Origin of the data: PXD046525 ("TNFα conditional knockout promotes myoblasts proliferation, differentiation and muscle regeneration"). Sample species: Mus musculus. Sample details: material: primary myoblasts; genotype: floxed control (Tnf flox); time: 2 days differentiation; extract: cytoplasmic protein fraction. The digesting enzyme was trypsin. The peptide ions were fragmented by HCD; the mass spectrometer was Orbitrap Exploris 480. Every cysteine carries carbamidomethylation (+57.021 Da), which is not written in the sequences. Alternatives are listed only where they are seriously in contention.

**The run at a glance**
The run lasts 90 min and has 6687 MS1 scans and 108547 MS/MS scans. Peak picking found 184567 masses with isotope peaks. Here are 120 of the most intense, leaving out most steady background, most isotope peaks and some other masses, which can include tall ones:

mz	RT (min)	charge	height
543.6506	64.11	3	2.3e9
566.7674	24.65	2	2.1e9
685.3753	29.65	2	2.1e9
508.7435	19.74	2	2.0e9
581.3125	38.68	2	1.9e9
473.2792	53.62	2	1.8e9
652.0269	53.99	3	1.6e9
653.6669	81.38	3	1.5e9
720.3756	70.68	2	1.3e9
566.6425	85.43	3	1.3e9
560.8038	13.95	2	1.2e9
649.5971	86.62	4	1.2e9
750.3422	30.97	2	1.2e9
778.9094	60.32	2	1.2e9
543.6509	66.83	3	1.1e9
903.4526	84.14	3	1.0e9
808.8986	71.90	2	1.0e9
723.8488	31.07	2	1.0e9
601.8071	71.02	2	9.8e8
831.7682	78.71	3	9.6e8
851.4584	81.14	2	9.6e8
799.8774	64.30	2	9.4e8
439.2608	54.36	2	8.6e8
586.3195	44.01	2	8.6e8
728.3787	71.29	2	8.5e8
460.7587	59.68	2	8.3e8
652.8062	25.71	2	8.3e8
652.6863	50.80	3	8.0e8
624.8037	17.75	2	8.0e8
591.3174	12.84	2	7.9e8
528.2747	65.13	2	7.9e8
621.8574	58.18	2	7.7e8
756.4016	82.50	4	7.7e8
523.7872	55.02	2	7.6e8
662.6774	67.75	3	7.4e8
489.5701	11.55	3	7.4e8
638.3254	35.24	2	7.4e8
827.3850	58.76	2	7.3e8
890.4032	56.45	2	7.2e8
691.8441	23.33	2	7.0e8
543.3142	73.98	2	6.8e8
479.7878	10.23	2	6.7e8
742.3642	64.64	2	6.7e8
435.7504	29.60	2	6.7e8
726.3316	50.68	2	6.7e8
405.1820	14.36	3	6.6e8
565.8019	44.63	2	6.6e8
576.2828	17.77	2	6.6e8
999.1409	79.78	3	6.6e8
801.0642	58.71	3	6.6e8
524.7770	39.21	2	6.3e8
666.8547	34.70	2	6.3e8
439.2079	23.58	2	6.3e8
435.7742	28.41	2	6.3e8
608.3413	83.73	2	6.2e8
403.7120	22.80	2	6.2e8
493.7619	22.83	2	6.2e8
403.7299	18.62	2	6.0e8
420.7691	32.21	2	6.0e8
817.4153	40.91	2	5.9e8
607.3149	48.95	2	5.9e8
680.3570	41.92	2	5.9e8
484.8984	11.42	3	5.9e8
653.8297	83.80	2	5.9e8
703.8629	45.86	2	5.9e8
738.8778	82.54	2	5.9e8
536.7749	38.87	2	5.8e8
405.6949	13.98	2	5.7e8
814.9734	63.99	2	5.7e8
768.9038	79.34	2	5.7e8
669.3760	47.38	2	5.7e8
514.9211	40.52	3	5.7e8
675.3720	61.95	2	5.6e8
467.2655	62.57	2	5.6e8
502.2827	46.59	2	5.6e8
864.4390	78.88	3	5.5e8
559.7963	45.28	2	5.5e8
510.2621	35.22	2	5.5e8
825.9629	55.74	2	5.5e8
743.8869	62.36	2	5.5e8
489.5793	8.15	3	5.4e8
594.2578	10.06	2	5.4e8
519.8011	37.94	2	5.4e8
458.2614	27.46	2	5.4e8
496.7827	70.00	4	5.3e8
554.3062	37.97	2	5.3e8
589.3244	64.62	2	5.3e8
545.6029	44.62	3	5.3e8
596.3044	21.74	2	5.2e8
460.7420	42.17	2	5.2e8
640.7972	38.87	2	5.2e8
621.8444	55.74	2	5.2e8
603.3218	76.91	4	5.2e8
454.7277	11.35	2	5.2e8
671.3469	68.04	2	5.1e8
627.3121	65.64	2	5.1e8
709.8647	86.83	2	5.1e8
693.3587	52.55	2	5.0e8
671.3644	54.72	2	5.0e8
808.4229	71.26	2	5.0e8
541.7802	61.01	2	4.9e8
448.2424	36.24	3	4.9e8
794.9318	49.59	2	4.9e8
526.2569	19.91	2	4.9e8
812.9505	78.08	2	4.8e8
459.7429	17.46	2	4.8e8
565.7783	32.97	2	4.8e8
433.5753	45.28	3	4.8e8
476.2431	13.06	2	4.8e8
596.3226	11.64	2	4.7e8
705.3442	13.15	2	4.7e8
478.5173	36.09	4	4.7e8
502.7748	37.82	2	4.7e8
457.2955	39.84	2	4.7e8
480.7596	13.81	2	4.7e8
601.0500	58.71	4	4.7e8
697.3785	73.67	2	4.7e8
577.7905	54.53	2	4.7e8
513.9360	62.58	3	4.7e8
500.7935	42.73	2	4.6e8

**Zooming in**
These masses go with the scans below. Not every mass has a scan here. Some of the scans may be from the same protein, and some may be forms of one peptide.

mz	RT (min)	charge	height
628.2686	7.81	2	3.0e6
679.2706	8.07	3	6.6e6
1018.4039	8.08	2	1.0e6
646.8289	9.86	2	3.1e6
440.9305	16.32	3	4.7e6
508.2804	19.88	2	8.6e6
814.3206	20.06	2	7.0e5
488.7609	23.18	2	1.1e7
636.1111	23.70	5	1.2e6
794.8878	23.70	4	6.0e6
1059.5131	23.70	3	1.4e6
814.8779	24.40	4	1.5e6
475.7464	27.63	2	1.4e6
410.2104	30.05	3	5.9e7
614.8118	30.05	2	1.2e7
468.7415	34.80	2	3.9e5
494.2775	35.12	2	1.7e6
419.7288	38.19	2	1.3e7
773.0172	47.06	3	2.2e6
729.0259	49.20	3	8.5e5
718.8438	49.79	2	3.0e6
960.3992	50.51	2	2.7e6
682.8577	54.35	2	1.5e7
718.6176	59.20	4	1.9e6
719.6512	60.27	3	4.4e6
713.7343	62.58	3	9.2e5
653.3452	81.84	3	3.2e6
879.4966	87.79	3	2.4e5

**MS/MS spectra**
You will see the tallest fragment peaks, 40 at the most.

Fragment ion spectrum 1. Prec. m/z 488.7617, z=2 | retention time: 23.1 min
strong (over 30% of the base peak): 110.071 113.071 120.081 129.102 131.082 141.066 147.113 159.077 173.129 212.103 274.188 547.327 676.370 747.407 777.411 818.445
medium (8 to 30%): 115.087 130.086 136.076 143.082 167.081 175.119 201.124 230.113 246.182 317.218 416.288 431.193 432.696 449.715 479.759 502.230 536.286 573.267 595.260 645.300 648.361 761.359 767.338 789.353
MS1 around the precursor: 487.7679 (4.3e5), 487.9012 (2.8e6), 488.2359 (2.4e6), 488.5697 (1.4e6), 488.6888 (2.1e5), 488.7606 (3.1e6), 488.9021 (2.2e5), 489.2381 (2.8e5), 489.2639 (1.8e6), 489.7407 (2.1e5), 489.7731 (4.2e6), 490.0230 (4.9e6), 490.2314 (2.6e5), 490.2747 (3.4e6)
Identified fragments: 147.11 = y1 +K, 246.18 = y2 +V, 317.22 = y3 +A, 416.29 = y4 +V, 547.33 = y5 +M, 676.37 = y6 +E, 747.41 = y7 +A, 818.45 = y8 +A, 159.08 = b2 +GT, 230.11 = b3 +A, 129.10 = y1-18, 130.09 = y1-17, 141.07 = b2-18, 212.10 = b3-18, 131.08 = a2, 479.76 = prec-18^2, 115.09 = AA-28 internal, 143.08 = AA internal, 431.19 = AEMV internal
Top candidate: GTAAEMVAVK (confidence 99%)

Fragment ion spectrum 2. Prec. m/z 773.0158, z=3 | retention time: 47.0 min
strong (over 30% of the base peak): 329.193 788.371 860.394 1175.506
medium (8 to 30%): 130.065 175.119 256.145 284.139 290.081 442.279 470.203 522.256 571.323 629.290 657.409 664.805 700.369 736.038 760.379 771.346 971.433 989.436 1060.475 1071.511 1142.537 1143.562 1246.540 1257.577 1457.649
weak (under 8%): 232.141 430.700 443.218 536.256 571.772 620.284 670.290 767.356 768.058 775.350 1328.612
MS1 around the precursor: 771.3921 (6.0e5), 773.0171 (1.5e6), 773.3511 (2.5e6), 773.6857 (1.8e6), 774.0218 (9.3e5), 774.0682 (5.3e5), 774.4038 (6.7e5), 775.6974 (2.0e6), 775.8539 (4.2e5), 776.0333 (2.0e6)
Identified fragments: 175.12 = y1 +R, 232.14 = y2 +G, 329.19 = y3 +P, 442.28 = y4 +I, 571.32 = y5 +E, 700.37 = y6 +E, 860.39 = y7 +C, 430.70 = y7^2, 989.44 = y8 +E, 1060.48 = y9 +A, 1175.51 = y10 +D, 1246.54 = y11 +A, 788.37 = b6, 443.22 = b7^2 +P, 1071.51 = b8 +W, 536.26 = b8^2, 1142.54 = b9 +A, 571.77 = b9^2, 1257.58 = b10 +D, 629.29 = b10^2, 1328.61 = b11 +A, 664.81 = b11^2, 1457.65 = b12 +E, 971.43 = y8-18, 670.29 = b5-17, 771.35 = b6-17, 620.28 = b10-18^2, 760.38 = a6, 256.15 = PW-28 internal, 284.14 = PW internal, 290.08 = EC internal, 470.20 = PWAD internal
Top candidate: QLRECTPWADAECEEIPGR (confidence 99%)

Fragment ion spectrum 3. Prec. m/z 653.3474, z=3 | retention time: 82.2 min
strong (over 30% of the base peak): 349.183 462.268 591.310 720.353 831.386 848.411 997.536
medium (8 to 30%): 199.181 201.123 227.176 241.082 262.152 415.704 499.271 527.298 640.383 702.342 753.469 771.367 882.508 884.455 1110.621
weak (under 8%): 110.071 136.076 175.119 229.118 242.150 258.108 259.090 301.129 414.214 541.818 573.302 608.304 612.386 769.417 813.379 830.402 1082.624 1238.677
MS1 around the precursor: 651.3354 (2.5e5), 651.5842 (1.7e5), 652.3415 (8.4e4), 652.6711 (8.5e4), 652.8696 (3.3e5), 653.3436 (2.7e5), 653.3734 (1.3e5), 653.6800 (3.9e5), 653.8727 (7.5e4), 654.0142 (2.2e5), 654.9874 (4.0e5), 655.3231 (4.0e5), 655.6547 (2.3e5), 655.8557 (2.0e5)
Identified fragments: 175.12 = y1 +R, 262.15 = y2 +S, 349.18 = y3 +S, 462.27 = y4 +L, 591.31 = y5 +E, 720.35 = y6 +E, 848.41 = y7 +Q, 227.18 = b2 +II, 527.30 = b4 +YH, 640.38 = b5 +L, 753.47 = b6 +I, 882.51 = b7 +E, 997.54 = b8 +D, 499.27 = b8^2, 1110.62 = b9 +L, 1238.68 = b10 +Q, 573.30 = y5-18, 702.34 = y6-18, 830.40 = y7-18, 831.39 = y7-17, 415.70 = y7-18^2, 199.18 = a2, 612.39 = a5, 1082.62 = a9, 201.12 = LS internal, 229.12 = DL internal, 242.15 = LQ internal, 258.11 = QE internal, 301.13 = YH internal, 414.21 = IYH internal, 110.07 = immonium H, 136.08 = immonium Y
Top candidate: IIYHLIEDLQEELSSR (confidence 99%)

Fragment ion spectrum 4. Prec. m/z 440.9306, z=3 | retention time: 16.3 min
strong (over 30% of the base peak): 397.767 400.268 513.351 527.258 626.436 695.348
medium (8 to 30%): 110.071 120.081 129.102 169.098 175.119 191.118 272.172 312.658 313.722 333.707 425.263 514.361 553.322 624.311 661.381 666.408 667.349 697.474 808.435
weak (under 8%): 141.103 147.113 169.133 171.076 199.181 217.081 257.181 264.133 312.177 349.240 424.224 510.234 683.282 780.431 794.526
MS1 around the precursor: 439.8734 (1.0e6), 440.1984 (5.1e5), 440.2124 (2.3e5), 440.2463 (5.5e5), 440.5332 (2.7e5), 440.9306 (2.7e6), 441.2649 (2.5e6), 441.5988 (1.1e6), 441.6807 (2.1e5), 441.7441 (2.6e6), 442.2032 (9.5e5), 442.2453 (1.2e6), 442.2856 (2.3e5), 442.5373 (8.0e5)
Identified fragments: 175.12 = y1 +R, 272.17 = y2 +P, 400.27 = y3 +K, 513.35 = y4 +L, 257.18 = y4^2, 626.44 = y5 +L, 313.72 = y5^2, 697.47 = y6 +A, 349.24 = y6^2, 794.53 = y7 +P, 397.77 = y7^2, 527.26 = b5, 264.13 = b5^2, 624.31 = b6 +P, 312.66 = b6^2, 695.35 = b7 +A, 808.44 = b8 +L, 510.23 = b5-17, 667.35 = a7, 141.10 = PA-28 internal, 169.10 = PA internal, 217.08 = TD internal
Top candidate: RPGTDPALLKPR (confidence 99%)

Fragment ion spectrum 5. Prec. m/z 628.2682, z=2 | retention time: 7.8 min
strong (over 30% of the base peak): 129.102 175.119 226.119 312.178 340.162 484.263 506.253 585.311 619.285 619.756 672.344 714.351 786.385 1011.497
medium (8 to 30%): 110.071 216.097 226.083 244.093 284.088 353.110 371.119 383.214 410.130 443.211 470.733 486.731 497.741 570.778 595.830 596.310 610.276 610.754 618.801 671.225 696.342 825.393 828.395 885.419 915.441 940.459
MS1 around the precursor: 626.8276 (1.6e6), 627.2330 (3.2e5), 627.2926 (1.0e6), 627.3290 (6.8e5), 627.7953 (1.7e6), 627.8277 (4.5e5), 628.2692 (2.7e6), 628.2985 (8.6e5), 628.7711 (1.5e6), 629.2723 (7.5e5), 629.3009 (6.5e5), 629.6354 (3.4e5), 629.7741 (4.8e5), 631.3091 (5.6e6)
Identified fragments: 175.12 = y1 +R, 312.18 = y2 +H, 383.21 = y3 +A, 484.26 = y4 +T, 585.31 = y5 +T, 714.35 = y6 +E, 828.40 = y7 +N, 885.42 = y8 +G, 443.21 = y8^2, 486.73 = y9^2 +S, 284.09 = b3 +(pyro)-QGD, 371.12 = b4 +S, 671.23 = b7 +GNE, 696.34 = y6-18, 353.11 = b4-18, 410.13 = b5-18, 619.76 = prec-17^2, 216.10 = NE-28 internal, 226.08 = NE-18 internal, 244.09 = NE internal, 110.07 = immonium H
Top candidate: (pyro)-QGDSGNETTAHR (confidence 99%)

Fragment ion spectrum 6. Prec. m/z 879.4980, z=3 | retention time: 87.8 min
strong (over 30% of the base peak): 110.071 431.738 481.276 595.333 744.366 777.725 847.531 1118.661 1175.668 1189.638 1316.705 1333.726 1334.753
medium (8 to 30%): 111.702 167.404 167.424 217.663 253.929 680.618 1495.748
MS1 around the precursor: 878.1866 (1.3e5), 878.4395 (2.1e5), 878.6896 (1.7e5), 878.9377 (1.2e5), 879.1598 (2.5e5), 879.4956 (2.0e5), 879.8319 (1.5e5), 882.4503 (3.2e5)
Identified fragments: 847.53 = y7, 1118.66 = y10 +N(deam)GV, 1175.67 = y11 +G, 1333.73 = y13 +GT, 431.74 = b8^2, 481.28 = b9^2 +V, 1189.64 = b11 +LD, 595.33 = b11^2, 1316.71 = y13-17, 110.07 = immonium H
Top candidate: HKIPLDASVLDIGTGN(deam)GVFLVELVK with an M+1 precursor (confidence 85%); else something unlisted (confidence 15%)

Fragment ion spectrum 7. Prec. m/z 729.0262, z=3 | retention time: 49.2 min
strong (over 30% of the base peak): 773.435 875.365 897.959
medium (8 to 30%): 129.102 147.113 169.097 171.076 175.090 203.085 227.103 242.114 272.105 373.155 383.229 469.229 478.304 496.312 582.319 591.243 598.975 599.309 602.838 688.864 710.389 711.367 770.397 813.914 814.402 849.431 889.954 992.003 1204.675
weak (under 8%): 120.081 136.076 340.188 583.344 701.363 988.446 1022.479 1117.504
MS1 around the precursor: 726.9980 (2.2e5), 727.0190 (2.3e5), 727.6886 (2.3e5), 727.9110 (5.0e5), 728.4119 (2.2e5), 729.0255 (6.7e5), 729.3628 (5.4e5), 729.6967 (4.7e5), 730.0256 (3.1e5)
Identified fragments: 773.44 = y7, 1204.68 = y11, 602.84 = y11^2, 688.86 = y13^2 +GN(deam), 770.40 = y14^2 +Y, 813.91 = y15^2 +S, 849.43 = y16^2 +A, 897.96 = y17^2 +P, 992.00 = y19^2 +ST, 203.09 = b2 +MA, 272.11 = b3-18, 373.16 = b4-18, 175.09 = a2, 169.10 = PA internal, 591.24 = PASYGN(deam) internal, 136.08 = immonium Y
Top candidate: MASTPASYGN(deam)TTTKPMGLLSR (confidence 90%)

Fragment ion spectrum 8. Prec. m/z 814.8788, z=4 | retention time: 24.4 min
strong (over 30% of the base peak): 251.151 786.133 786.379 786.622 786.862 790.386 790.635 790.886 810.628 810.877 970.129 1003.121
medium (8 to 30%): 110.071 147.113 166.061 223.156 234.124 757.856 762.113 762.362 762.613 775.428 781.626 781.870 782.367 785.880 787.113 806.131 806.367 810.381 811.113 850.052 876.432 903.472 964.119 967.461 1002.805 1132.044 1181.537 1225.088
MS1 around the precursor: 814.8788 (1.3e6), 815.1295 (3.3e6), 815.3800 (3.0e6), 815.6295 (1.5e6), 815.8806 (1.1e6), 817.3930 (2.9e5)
Identified fragments: 147.11 = y1 +K, 775.43 = y8, 903.47 = y9 +Q, 251.15 = b2 +LH, 967.46 = y18-17^2, 1132.04 = y21-98^2, 1225.09 = y23-98^2, 223.16 = a2, 790.39 = prec-98^4, 810.38 = prec-18^4, 810.63 = prec-17^4, 110.07 = immonium H, 790.64 = prec-98^4+i, 790.89 = prec-98^4+2i, 810.88 = prec-17^4+i
Top candidate: LHSDSGISVDS(ph)QSLHDQQTHTQTASGQALK (confidence 15%); else LHSDSGISVDSQS(ph)LHDQQTHTQTASGQALK (confidence 10%); else LHSDSGIS(ph)VDSQSLHDQQTHTQTASGQALK (confidence 10%); else LHSDSGISVDSQSLHDQQT(ph)HTQTASGQALK (confidence 5%); else something unlisted (confidence 60%)
Too few site-determining ions to place the modification firmly.

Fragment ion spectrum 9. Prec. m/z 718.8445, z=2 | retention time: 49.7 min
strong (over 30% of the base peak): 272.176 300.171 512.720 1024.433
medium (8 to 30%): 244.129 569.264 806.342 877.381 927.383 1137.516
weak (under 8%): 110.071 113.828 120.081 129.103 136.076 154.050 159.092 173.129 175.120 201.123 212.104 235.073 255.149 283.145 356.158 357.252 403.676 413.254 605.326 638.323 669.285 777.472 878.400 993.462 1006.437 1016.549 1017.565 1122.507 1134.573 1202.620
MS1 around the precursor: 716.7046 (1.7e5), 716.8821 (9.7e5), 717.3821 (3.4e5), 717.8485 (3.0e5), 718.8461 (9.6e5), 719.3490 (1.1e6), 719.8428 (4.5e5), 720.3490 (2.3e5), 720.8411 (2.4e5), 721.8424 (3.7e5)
Identified fragments: 356.16 = y3 +HAE, 927.38 = y8, 1024.43 = y9 +P, 512.72 = y9^2, 1137.52 = y10 +I, 569.26 = y10^2, 300.17 = b2 +WL, 413.25 = b3 +I, 272.18 = a2, 669.29 = PGQEQE internal, 110.07 = immonium H, 159.09 = immonium W
Top candidate: WLIPGQEQEHAE (confidence 90%)

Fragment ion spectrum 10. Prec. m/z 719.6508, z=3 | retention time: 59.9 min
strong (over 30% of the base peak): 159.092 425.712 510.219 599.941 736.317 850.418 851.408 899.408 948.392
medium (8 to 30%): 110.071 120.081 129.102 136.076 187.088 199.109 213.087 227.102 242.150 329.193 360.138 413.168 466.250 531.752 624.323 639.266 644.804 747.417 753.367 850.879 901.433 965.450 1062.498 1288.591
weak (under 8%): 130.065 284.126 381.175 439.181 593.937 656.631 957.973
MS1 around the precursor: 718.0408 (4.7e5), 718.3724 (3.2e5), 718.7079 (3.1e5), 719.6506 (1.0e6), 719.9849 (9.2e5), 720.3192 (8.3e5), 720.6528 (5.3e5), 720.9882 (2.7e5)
Identified fragments: 329.19 = y3 +GPR, 466.25 = y4 +H, 624.32 = y6 +SA, 753.37 = y7 +E, 850.42 = y8 +P, 425.71 = y8^2, 965.45 = y9 +D, 1062.50 = y10 +P, 531.75 = y10^2, 1288.59 = y12 +PE, 644.80 = y12^2, 850.88 = y16^2, 899.41 = y17^2 +P, 599.94 = y17^3, 360.14 = b2 +(ac)-MW, 439.18 = b3-18, 948.39 = b8-18, 199.11 = EP-28 internal, 213.09 = PD internal, 227.10 = EP internal, 284.13 = PDA internal, 381.18 = PPDA internal, 413.17 = PDAE internal, 510.22 = PPDAE internal, 639.27 = PDAEPE internal, 110.07 = immonium H, 159.09 = immonium W
Top candidate: (ac)-MWPPDAEPEPDPESAHGPR (confidence 99%)

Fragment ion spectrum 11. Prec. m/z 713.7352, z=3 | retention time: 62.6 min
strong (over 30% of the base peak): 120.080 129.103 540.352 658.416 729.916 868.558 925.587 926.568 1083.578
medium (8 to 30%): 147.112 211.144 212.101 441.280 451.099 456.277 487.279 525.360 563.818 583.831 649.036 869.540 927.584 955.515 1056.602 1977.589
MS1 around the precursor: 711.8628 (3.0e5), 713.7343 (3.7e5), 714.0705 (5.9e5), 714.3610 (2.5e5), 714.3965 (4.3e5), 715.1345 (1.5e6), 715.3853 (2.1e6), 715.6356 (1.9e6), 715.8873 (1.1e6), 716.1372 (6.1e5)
Identified fragments: 147.11 = y1 +K, 658.42 = y6, 868.56 = y8 +PL, 925.59 = y9 +G, 1056.60 = y10 +M, 441.28 = b4, 540.35 = b5 +V, 955.52 = b9, 1083.58 = b10 +Q, 129.10 = y1-18, 583.83 = y11-18^2, 211.14 = PL internal
Top candidate: KNVVVTQADQMGPLPSTLIK (confidence 90%)

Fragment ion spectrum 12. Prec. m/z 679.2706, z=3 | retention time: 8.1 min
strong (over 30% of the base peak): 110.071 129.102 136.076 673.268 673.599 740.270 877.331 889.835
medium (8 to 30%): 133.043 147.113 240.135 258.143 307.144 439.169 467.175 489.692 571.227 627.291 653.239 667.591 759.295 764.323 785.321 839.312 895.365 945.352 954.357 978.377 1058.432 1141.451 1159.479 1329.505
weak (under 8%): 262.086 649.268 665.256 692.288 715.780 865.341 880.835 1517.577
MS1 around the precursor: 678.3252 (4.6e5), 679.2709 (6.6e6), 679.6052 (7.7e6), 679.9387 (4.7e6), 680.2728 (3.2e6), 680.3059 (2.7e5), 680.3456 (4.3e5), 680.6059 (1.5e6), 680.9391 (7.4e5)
Identified fragments: 147.11 = y1 +K, 307.14 = y2 +C, 467.18 = y3 +C, 653.24 = y5 +GE, 740.27 = y6 +S, 877.33 = y7 +H, 439.17 = y7^2, 978.38 = y8 +T, 489.69 = y8^2, 1141.45 = y9 +Y, 571.23 = y9^2, 1329.51 = y11 +GM, 665.26 = y11^2, 715.78 = y12^2 +T, 1517.58 = y13 +S, 759.30 = y13^2, 839.31 = y14^2 +C, 889.84 = y15^2 +T, 954.36 = y16^2 +E, 258.14 = b2 +KE, 764.32 = b7, 895.37 = b8 +M, 1058.43 = b9 +Y, 1159.48 = b10 +T, 692.29 = b12^2 +HS, 785.32 = b14^2 +GE, 865.34 = b15^2 +C, 945.35 = b16^2 +C, 129.10 = y1-18, 880.84 = y15-18^2, 240.14 = b2-18, 673.27 = prec-18^3, 673.60 = prec-17^3, 262.09 = TC internal, 110.07 = immonium H, 133.04 = immonium C(cam), 136.08 = immonium Y
Top candidate: KETCSTGMYTHSGECCK (confidence 99%)

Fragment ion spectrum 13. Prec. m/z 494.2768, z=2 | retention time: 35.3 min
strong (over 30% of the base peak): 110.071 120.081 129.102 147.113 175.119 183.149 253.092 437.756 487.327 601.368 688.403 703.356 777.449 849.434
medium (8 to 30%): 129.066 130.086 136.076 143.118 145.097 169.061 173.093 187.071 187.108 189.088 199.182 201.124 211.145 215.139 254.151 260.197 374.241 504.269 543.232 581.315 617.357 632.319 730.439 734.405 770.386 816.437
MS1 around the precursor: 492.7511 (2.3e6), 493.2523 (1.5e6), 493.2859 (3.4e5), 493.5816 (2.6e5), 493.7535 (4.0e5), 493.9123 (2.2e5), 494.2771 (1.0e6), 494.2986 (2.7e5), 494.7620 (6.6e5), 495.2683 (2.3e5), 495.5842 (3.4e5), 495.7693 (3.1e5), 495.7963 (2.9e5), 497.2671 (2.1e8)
Identified fragments: 147.11 = y1 +K, 260.20 = y2 +L, 374.24 = y3 +N, 487.33 = y4 +I, 601.37 = y5 +N, 688.40 = y6 +S, 187.07 = b2 +EG, 129.10 = y1-18, 130.09 = y1-17, 169.06 = b2-18
Top candidate: EGLSNINLK (confidence 99%)

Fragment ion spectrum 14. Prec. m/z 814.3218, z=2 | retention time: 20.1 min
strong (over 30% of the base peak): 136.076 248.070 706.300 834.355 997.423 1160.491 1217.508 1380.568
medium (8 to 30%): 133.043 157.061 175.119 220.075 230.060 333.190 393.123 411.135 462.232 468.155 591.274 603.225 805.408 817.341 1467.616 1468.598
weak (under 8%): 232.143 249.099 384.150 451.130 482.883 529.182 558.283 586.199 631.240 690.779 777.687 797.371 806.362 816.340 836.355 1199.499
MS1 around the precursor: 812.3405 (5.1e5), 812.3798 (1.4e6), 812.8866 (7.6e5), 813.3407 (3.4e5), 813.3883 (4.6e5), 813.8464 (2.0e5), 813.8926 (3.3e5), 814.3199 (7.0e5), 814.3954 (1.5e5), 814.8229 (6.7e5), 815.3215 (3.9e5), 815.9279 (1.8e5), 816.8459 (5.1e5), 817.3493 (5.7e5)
Identified fragments: 175.12 = y1 +R, 232.14 = y2 +G, 333.19 = y3 +T, 462.23 = y4 +E, 591.27 = y5 +E, 706.30 = y6 +D, 834.36 = y7 +Q, 997.42 = y8 +Y, 1160.49 = y9 +Y, 1217.51 = y10 +G, 1380.57 = y11 +Y, 1467.62 = y12 +S, 248.07 = b2 +CS, 411.14 = b3 +Y, 468.16 = b4 +G, 816.34 = y7-18, 817.34 = y7-17, 1199.50 = y10-18, 230.06 = b2-18, 393.12 = b3-18, 133.04 = a1, 220.08 = a2, 136.08 = immonium Y
Top candidate: CSYGYYQDEETGR (confidence 99%)

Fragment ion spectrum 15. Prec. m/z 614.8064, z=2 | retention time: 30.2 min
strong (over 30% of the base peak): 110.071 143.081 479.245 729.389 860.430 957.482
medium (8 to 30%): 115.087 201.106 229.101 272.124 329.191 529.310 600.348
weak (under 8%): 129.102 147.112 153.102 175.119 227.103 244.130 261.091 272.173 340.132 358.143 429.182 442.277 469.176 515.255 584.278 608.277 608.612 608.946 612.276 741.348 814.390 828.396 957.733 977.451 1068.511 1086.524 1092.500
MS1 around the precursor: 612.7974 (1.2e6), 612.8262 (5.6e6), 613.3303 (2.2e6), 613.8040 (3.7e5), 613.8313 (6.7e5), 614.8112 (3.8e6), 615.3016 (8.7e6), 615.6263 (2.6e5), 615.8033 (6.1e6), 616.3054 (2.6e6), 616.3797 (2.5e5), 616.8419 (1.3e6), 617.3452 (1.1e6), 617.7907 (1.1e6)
Identified fragments: 175.12 = y1 +R, 272.17 = y2 +P, 329.19 = y3 +G, 442.28 = y4 +L, 529.31 = y5 +S, 600.35 = y6 +A, 729.39 = y7 +E, 860.43 = y8 +M, 957.48 = y9 +P, 479.25 = y9^2, 1086.52 = y10 +E, 143.08 = b2 +AA, 272.12 = b3 +E, 1068.51 = y10-18, 115.09 = a2, 244.13 = a3, 201.11 = PM-28 internal, 227.10 = EP internal, 229.10 = PM internal, 261.09 = ME internal, 340.13 = EPM-18 internal, 358.14 = EPM internal, 429.18 = AEPM internal
Top candidate: AAEPMEASLGPR (confidence 99%)

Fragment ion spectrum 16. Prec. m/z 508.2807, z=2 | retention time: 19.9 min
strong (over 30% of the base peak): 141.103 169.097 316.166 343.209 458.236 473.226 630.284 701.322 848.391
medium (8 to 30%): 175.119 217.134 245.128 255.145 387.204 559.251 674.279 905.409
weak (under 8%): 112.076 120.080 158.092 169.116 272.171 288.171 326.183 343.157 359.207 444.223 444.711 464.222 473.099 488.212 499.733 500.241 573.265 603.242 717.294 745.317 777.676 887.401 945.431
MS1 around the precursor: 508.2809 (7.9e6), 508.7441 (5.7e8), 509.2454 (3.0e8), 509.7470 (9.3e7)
Identified fragments: 175.12 = y1 +R, 272.17 = y2 +P, 245.13 = b2 +FP, 316.17 = b3 +A, 444.22 = b4 +Q, 559.25 = b5 +D, 630.28 = b6 +A, 158.09 = y1-17, 255.15 = y2-17, 217.13 = a2, 288.17 = a3, 120.08 = immonium F
Top candidate: FPAQDALPR with an M+1 precursor (confidence 90%)

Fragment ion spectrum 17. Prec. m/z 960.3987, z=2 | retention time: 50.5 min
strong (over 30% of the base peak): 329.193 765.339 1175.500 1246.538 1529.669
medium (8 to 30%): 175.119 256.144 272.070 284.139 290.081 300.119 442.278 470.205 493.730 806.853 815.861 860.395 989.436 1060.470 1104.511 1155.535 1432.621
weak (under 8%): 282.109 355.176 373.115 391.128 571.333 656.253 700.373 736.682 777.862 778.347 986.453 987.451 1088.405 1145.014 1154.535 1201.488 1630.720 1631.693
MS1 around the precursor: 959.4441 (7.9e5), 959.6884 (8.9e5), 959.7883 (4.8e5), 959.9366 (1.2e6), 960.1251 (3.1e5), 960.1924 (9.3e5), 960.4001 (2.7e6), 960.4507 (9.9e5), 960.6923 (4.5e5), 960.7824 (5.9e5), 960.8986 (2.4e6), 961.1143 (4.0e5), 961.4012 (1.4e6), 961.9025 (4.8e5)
Against scan 2, this peptide measures about 397.24 Da lighter. Recurring here: scan 2's y1, y3, y4, y7, y8, y9, y10 and y11. Moved by the same mass: that scan's b6 to 391.13 (b3 here).
Identified fragments: 175.12 = y1 +R, 329.19 = y3 +PG, 442.28 = y4 +I, 860.40 = y7 +CEE, 989.44 = y8 +E, 1060.47 = y9 +A, 1175.50 = y10 +D, 1246.54 = y11 +A, 1432.62 = y12 +W, 1529.67 = y13 +P, 765.34 = y13^2, 1630.72 = y14 +T, 815.86 = y14^2, 290.08 = b2 +EC, 391.13 = b3 +T, 806.85 = y14-18^2, 272.07 = b2-18, 373.12 = b3-18, 656.25 = b5-18, 256.14 = PW-28 internal, 284.14 = PW internal, 355.18 = PWA internal, 470.21 = PWAD internal
Top candidate: ECTPWADAECEEIPGR (confidence 99%)

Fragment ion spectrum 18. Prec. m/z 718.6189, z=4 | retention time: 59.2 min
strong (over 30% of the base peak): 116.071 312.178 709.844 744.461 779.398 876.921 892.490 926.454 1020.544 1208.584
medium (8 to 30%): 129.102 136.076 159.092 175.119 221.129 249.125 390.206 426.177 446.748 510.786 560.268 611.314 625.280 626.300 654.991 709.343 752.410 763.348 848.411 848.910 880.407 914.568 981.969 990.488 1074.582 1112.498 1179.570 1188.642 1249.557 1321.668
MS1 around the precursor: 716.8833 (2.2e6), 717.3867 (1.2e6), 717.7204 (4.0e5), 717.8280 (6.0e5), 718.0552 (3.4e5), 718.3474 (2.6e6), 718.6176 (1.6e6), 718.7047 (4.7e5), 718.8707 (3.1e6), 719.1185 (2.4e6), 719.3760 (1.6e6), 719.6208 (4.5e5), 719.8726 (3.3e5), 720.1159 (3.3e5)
Identified fragments: 175.12 = y1 +R, 312.18 = y2 +H, 626.30 = y5 +AQD, 1112.50 = y9, 1249.56 = y10 +H, 625.28 = y10^2, 763.35 = y12^2 +YL, 848.41 = y14^2 +AV, 876.92 = y15^2 +G, 926.45 = y16^2 +V, 990.49 = y17^2 +Q, 611.31 = b5, 779.40 = b7 +PA, 390.21 = b7^2, 892.49 = b8 +L, 446.75 = b8^2, 1020.54 = b9 +Q, 981.97 = y17-17^2, 136.08 = immonium Y, 848.91 = y14^2+i
Top candidate: EERPVPALQVGAVYLHEEEVAQDHR (confidence 99%)

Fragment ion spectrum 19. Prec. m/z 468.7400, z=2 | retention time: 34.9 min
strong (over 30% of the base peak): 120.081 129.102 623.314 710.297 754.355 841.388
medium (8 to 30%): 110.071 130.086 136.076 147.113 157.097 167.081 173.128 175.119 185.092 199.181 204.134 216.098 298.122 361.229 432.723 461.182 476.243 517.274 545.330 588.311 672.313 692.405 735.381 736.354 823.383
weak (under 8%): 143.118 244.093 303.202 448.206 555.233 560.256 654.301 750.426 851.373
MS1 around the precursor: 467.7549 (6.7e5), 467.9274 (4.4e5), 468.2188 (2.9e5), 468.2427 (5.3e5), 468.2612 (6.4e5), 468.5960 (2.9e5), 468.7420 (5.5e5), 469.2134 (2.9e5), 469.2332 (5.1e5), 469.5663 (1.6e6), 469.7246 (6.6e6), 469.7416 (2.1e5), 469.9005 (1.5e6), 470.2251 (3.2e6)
Identified fragments: 147.11 = y1 +K, 204.13 = y2 +G, 448.21 = y4 +EN(deam), 710.30 = y6 +FD, 823.38 = y7 +I, 129.10 = y1-18, 130.09 = y1-17, 199.18 = a2, 120.08 = immonium F
Top candidate: LIFDEN(deam)GK (confidence 98%)

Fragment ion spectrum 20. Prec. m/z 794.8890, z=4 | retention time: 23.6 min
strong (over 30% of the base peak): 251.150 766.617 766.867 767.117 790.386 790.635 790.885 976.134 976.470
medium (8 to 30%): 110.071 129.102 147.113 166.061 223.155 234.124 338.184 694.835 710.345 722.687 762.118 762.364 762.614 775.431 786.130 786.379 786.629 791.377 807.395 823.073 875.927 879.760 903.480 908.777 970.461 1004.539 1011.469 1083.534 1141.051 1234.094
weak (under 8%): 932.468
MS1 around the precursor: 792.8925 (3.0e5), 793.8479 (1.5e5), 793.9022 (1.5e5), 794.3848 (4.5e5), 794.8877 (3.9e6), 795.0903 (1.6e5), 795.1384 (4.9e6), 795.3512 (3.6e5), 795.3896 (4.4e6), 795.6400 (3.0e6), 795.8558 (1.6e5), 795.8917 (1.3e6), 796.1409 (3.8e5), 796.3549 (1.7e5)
Identified fragments: 147.11 = y1 +K, 775.43 = y8, 903.48 = y9 +Q, 1004.54 = y10 +T, 807.40 = y15^2, 875.93 = y16^2 +H, 932.47 = y17^2 +L, 1083.53 = y20^2 +SQS, 722.69 = y20^3, 1141.05 = y21^2 +D, 1234.09 = y23^2 +SV, 823.07 = y23^3, 879.76 = y25^3 +GI, 908.78 = y26^3 +S, 976.13 = y28^3 +SD, 766.62 = y29^4 +H, 251.15 = b2 +LH, 338.18 = b3 +S, 710.35 = b7, 1011.47 = b10 +SVD, 129.10 = y1-18, 223.16 = a2, 790.39 = prec-18^4, 790.64 = prec-17^4, 110.07 = immonium H, 766.87 = y29^4+i, 767.12 = y29^4+2i, 790.89 = prec-17^4+i, 976.47 = y28^3+i
Top candidate: LHSDSGISVDSQSLHDQQTHTQTASGQALK (confidence 90%)

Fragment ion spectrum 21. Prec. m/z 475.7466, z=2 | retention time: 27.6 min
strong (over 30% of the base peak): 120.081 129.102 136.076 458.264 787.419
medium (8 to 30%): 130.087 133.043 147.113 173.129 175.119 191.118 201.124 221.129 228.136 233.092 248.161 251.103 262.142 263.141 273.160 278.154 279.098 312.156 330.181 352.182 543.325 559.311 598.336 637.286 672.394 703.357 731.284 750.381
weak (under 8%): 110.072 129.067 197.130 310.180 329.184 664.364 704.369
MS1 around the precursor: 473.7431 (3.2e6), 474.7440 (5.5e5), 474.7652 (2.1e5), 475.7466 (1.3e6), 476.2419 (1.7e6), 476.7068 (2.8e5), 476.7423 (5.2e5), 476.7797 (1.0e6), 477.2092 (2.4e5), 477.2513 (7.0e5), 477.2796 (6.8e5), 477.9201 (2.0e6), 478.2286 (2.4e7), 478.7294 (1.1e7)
Identified fragments: 147.11 = y1 +K, 262.14 = y2 +D, 458.26 = y4 +PV, 559.31 = y5 +T, 672.39 = y6 +L, 787.42 = y7 +D, 279.10 = b2 +YD, 129.10 = y1-18, 130.09 = y1-17, 251.10 = a2, 197.13 = PV internal, 312.16 = PVD internal, 136.08 = immonium Y
Top candidate: YDLTPVDK (confidence 99%)

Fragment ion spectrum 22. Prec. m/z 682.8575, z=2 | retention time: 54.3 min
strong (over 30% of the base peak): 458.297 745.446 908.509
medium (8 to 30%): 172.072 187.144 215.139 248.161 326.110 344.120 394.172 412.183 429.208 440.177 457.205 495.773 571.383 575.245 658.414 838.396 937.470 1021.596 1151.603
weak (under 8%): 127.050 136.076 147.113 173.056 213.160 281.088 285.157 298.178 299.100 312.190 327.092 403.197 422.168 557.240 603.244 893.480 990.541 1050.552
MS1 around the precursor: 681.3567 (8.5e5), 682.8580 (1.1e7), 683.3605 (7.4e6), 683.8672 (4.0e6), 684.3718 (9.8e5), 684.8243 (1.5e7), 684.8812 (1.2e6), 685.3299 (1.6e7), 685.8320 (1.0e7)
Identified fragments: 147.11 = y1 +K, 248.16 = y2 +T, 458.30 = y4 +PL, 571.38 = y5 +L, 658.41 = y6 +S, 745.45 = y7 +S, 908.51 = y8 +Y, 1021.60 = y9 +L, 173.06 = b2 +GD, 344.12 = b4 +GN, 457.21 = b5 +L, 326.11 = b4-18, 327.09 = b4-17, 440.18 = b5-17, 603.24 = b6-17, 429.21 = a5, 172.07 = GN internal, 285.16 = GNL internal, 298.18 = SLP internal, 312.19 = PLT internal, 136.08 = immonium Y
Top candidate: GDGNLYSSLPLTK (confidence 99%)
Looks chimeric with: TLTIVDTGIGM(ox)TK (2+, m/z 683.37): 215.14 = b2, 838.40 = y8, 937.47 = y9, 1050.55 = y10, 1151.60 = y11

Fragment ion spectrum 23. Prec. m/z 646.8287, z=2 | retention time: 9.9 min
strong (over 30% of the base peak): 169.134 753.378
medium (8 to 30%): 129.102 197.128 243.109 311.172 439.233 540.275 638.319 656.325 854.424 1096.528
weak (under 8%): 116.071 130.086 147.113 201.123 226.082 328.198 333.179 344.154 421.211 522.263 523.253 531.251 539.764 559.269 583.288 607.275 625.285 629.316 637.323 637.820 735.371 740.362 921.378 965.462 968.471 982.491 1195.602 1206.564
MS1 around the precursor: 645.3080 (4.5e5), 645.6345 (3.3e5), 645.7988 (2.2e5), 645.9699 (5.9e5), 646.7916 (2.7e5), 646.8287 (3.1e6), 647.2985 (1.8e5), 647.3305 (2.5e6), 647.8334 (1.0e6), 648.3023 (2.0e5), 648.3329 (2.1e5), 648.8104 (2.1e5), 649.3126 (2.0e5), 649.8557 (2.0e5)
Identified fragments: 147.11 = y1 +K, 333.18 = y3 +GE, 559.27 = y5 +PE, 656.33 = y6 +P, 753.38 = y7 +P, 854.42 = y8 +T, 982.49 = y9 +Q, 1096.53 = y10 +N, 1195.60 = y11 +V, 197.13 = b2 +PV, 311.17 = b3 +N, 439.23 = b4 +Q, 540.28 = b5 +T, 637.32 = b6 +P, 129.10 = y1-18, 130.09 = y1-17, 735.37 = y7-18, 965.46 = y9-17, 539.76 = y10-18^2, 421.21 = b4-18, 522.26 = b5-18, 523.25 = b5-17, 169.13 = a2, 637.82 = prec-18^2, 638.32 = prec-17^2, 243.11 = NQ internal, 344.15 = NQT internal, 607.28 = PPPEGE internal
Top candidate: PVNQTPPPEGEK (confidence 99%)

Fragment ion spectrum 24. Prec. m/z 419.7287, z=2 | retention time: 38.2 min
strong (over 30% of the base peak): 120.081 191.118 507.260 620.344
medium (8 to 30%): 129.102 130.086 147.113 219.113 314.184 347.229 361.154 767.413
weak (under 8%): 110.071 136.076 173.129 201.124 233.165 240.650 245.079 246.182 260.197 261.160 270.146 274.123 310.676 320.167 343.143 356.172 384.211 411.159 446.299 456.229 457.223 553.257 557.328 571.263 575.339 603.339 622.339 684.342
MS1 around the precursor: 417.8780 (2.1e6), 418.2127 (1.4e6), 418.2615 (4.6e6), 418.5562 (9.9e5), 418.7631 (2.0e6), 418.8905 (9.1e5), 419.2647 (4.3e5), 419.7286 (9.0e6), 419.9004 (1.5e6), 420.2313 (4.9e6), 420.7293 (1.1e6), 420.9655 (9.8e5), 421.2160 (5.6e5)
Identified fragments: 147.11 = y1 +K, 260.20 = y2 +L, 347.23 = y3 +S, 507.26 = y4 +C, 620.34 = y5 +L, 310.68 = y5^2, 767.41 = y6 +F, 384.21 = y6^2, 219.11 = b2 +AF, 129.10 = y1-18, 130.09 = y1-17, 314.18 = b3-18, 191.12 = a2, 173.13 = SL-28 internal, 201.12 = SL internal, 233.17 = FL-28 internal, 261.16 = FL internal, 274.12 = LC internal, 343.14 = LCS-18 internal, 361.15 = LCS internal, 120.08 = immonium F
Top candidate: AFLCSLK (confidence 99%)
Looks chimeric with: FAHTNIESLVK (3+, m/z 420.23): 246.18 = y2, 356.17 = b3, 446.30 = y4, 457.22 = b4, 571.26 = b5, 575.34 = y5, 684.34 = b6

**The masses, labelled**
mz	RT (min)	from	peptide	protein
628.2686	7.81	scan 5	(pyro)-QGDSGNETTAHR	Cmtm3
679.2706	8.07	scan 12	KETCSTGMYTHSGECCK	Ngfr
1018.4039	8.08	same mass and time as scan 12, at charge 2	KETCSTGMYTHSGECCK	Ngfr
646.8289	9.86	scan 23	PVNQTPPPEGEK	Ngfr
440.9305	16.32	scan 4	RPGTDPALLKPR	Mtif2
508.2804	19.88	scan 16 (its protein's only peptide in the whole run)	FPAQDALPR with an M+1 precursor	Ebf4 (rests on one peptide)
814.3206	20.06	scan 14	CSYGYYQDEETGR	Ngfr
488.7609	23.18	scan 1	GTAAEMVAVK	Scfd1
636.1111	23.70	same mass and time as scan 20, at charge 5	LHSDSGISVDSQSLHDQQTHTQTASGQALK	Ngfr
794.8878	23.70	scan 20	LHSDSGISVDSQSLHDQQTHTQTASGQALK	Ngfr
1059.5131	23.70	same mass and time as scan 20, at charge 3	LHSDSGISVDSQSLHDQQTHTQTASGQALK	Ngfr
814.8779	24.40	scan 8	LHSDSGISVDS(ph)QSLHDQQTHTQTASGQALK (only a guess)	Ngfr, if the peptide is right
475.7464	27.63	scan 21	YDLTPVDK	Scfd1
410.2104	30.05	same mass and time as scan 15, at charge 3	AAEPMEASLGPR	Txndc15
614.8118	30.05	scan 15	AAEPMEASLGPR	Txndc15
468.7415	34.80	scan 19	LIFDEN(deam)GK	Mtif2
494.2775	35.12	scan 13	EGLSNINLK	Eef1akmt2
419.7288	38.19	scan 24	AFLCSLK	Cmtm3
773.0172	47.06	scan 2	QLRECTPWADAECEEIPGR	Ngfr
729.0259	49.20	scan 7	MASTPASYGN(deam)TTTKPMGLLSR	Scfd1
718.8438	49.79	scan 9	WLIPGQEQEHAE	Txndc15
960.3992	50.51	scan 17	ECTPWADAECEEIPGR	Ngfr
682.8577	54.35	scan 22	GDGNLYSSLPLTK	Ngfr
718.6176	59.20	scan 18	EERPVPALQVGAVYLHEEEVAQDHR	Txndc15
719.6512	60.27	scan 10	(ac)-MWPPDAEPEPDPESAHGPR	Cmtm3
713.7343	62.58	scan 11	KNVVVTQADQMGPLPSTLIK	Txndc15
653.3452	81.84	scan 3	IIYHLIEDLQEELSSR	Mtif2
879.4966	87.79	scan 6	HKIPLDASVLDIGTGN(deam)GVFLVELVK with an M+1 precursor	Eef1akmt2

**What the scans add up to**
- Scans 1, 7 and 21: 3 peptides of Sec1 family domain-containing protein 1 (Scfd1, Q8BRF7). These scans cover residues 212-221, 314-321 and 499-519 of its 639 residues.
- Scans 2, 12, 14, 17, 20, 22 and 23: 7 peptides of Tumor necrosis factor receptor superfamily member 16 (Ngfr, Q9Z0W1). These scans cover residues 32-48, 112-124, 179-197 and 292-346 of its 427 residues. Scan 8 may belong here too.
- Scans 3, 4 and 19: 3 peptides of Translation initiation factor IF-2, mitochondrial (Mtif2, Q91YJ5). These scans cover residues 168-179, 398-405 and 598-613 of its 727 residues.
- Scans 5, 10 and 24: 3 peptides of CKLF-like MARVEL transmembrane domain-containing protein 3 (Cmtm3, Q99LJ5). These scans cover residues 1-19, 35-41 and 160-171 of its 184 residues.
- Scans 6 and 13: 2 peptides of EEF1A lysine methyltransferase 2 (Eef1akmt2, Q9D853). These scans cover residues 75-99 and 125-133 of its 244 residues.
- Scans 9, 11, 15 and 18: 4 peptides of Thioredoxin domain-containing protein 15 (Txndc15, Q6P6J9). These scans cover residues 33-57, 62-73, 285-304 and 333-344 of its 344 residues.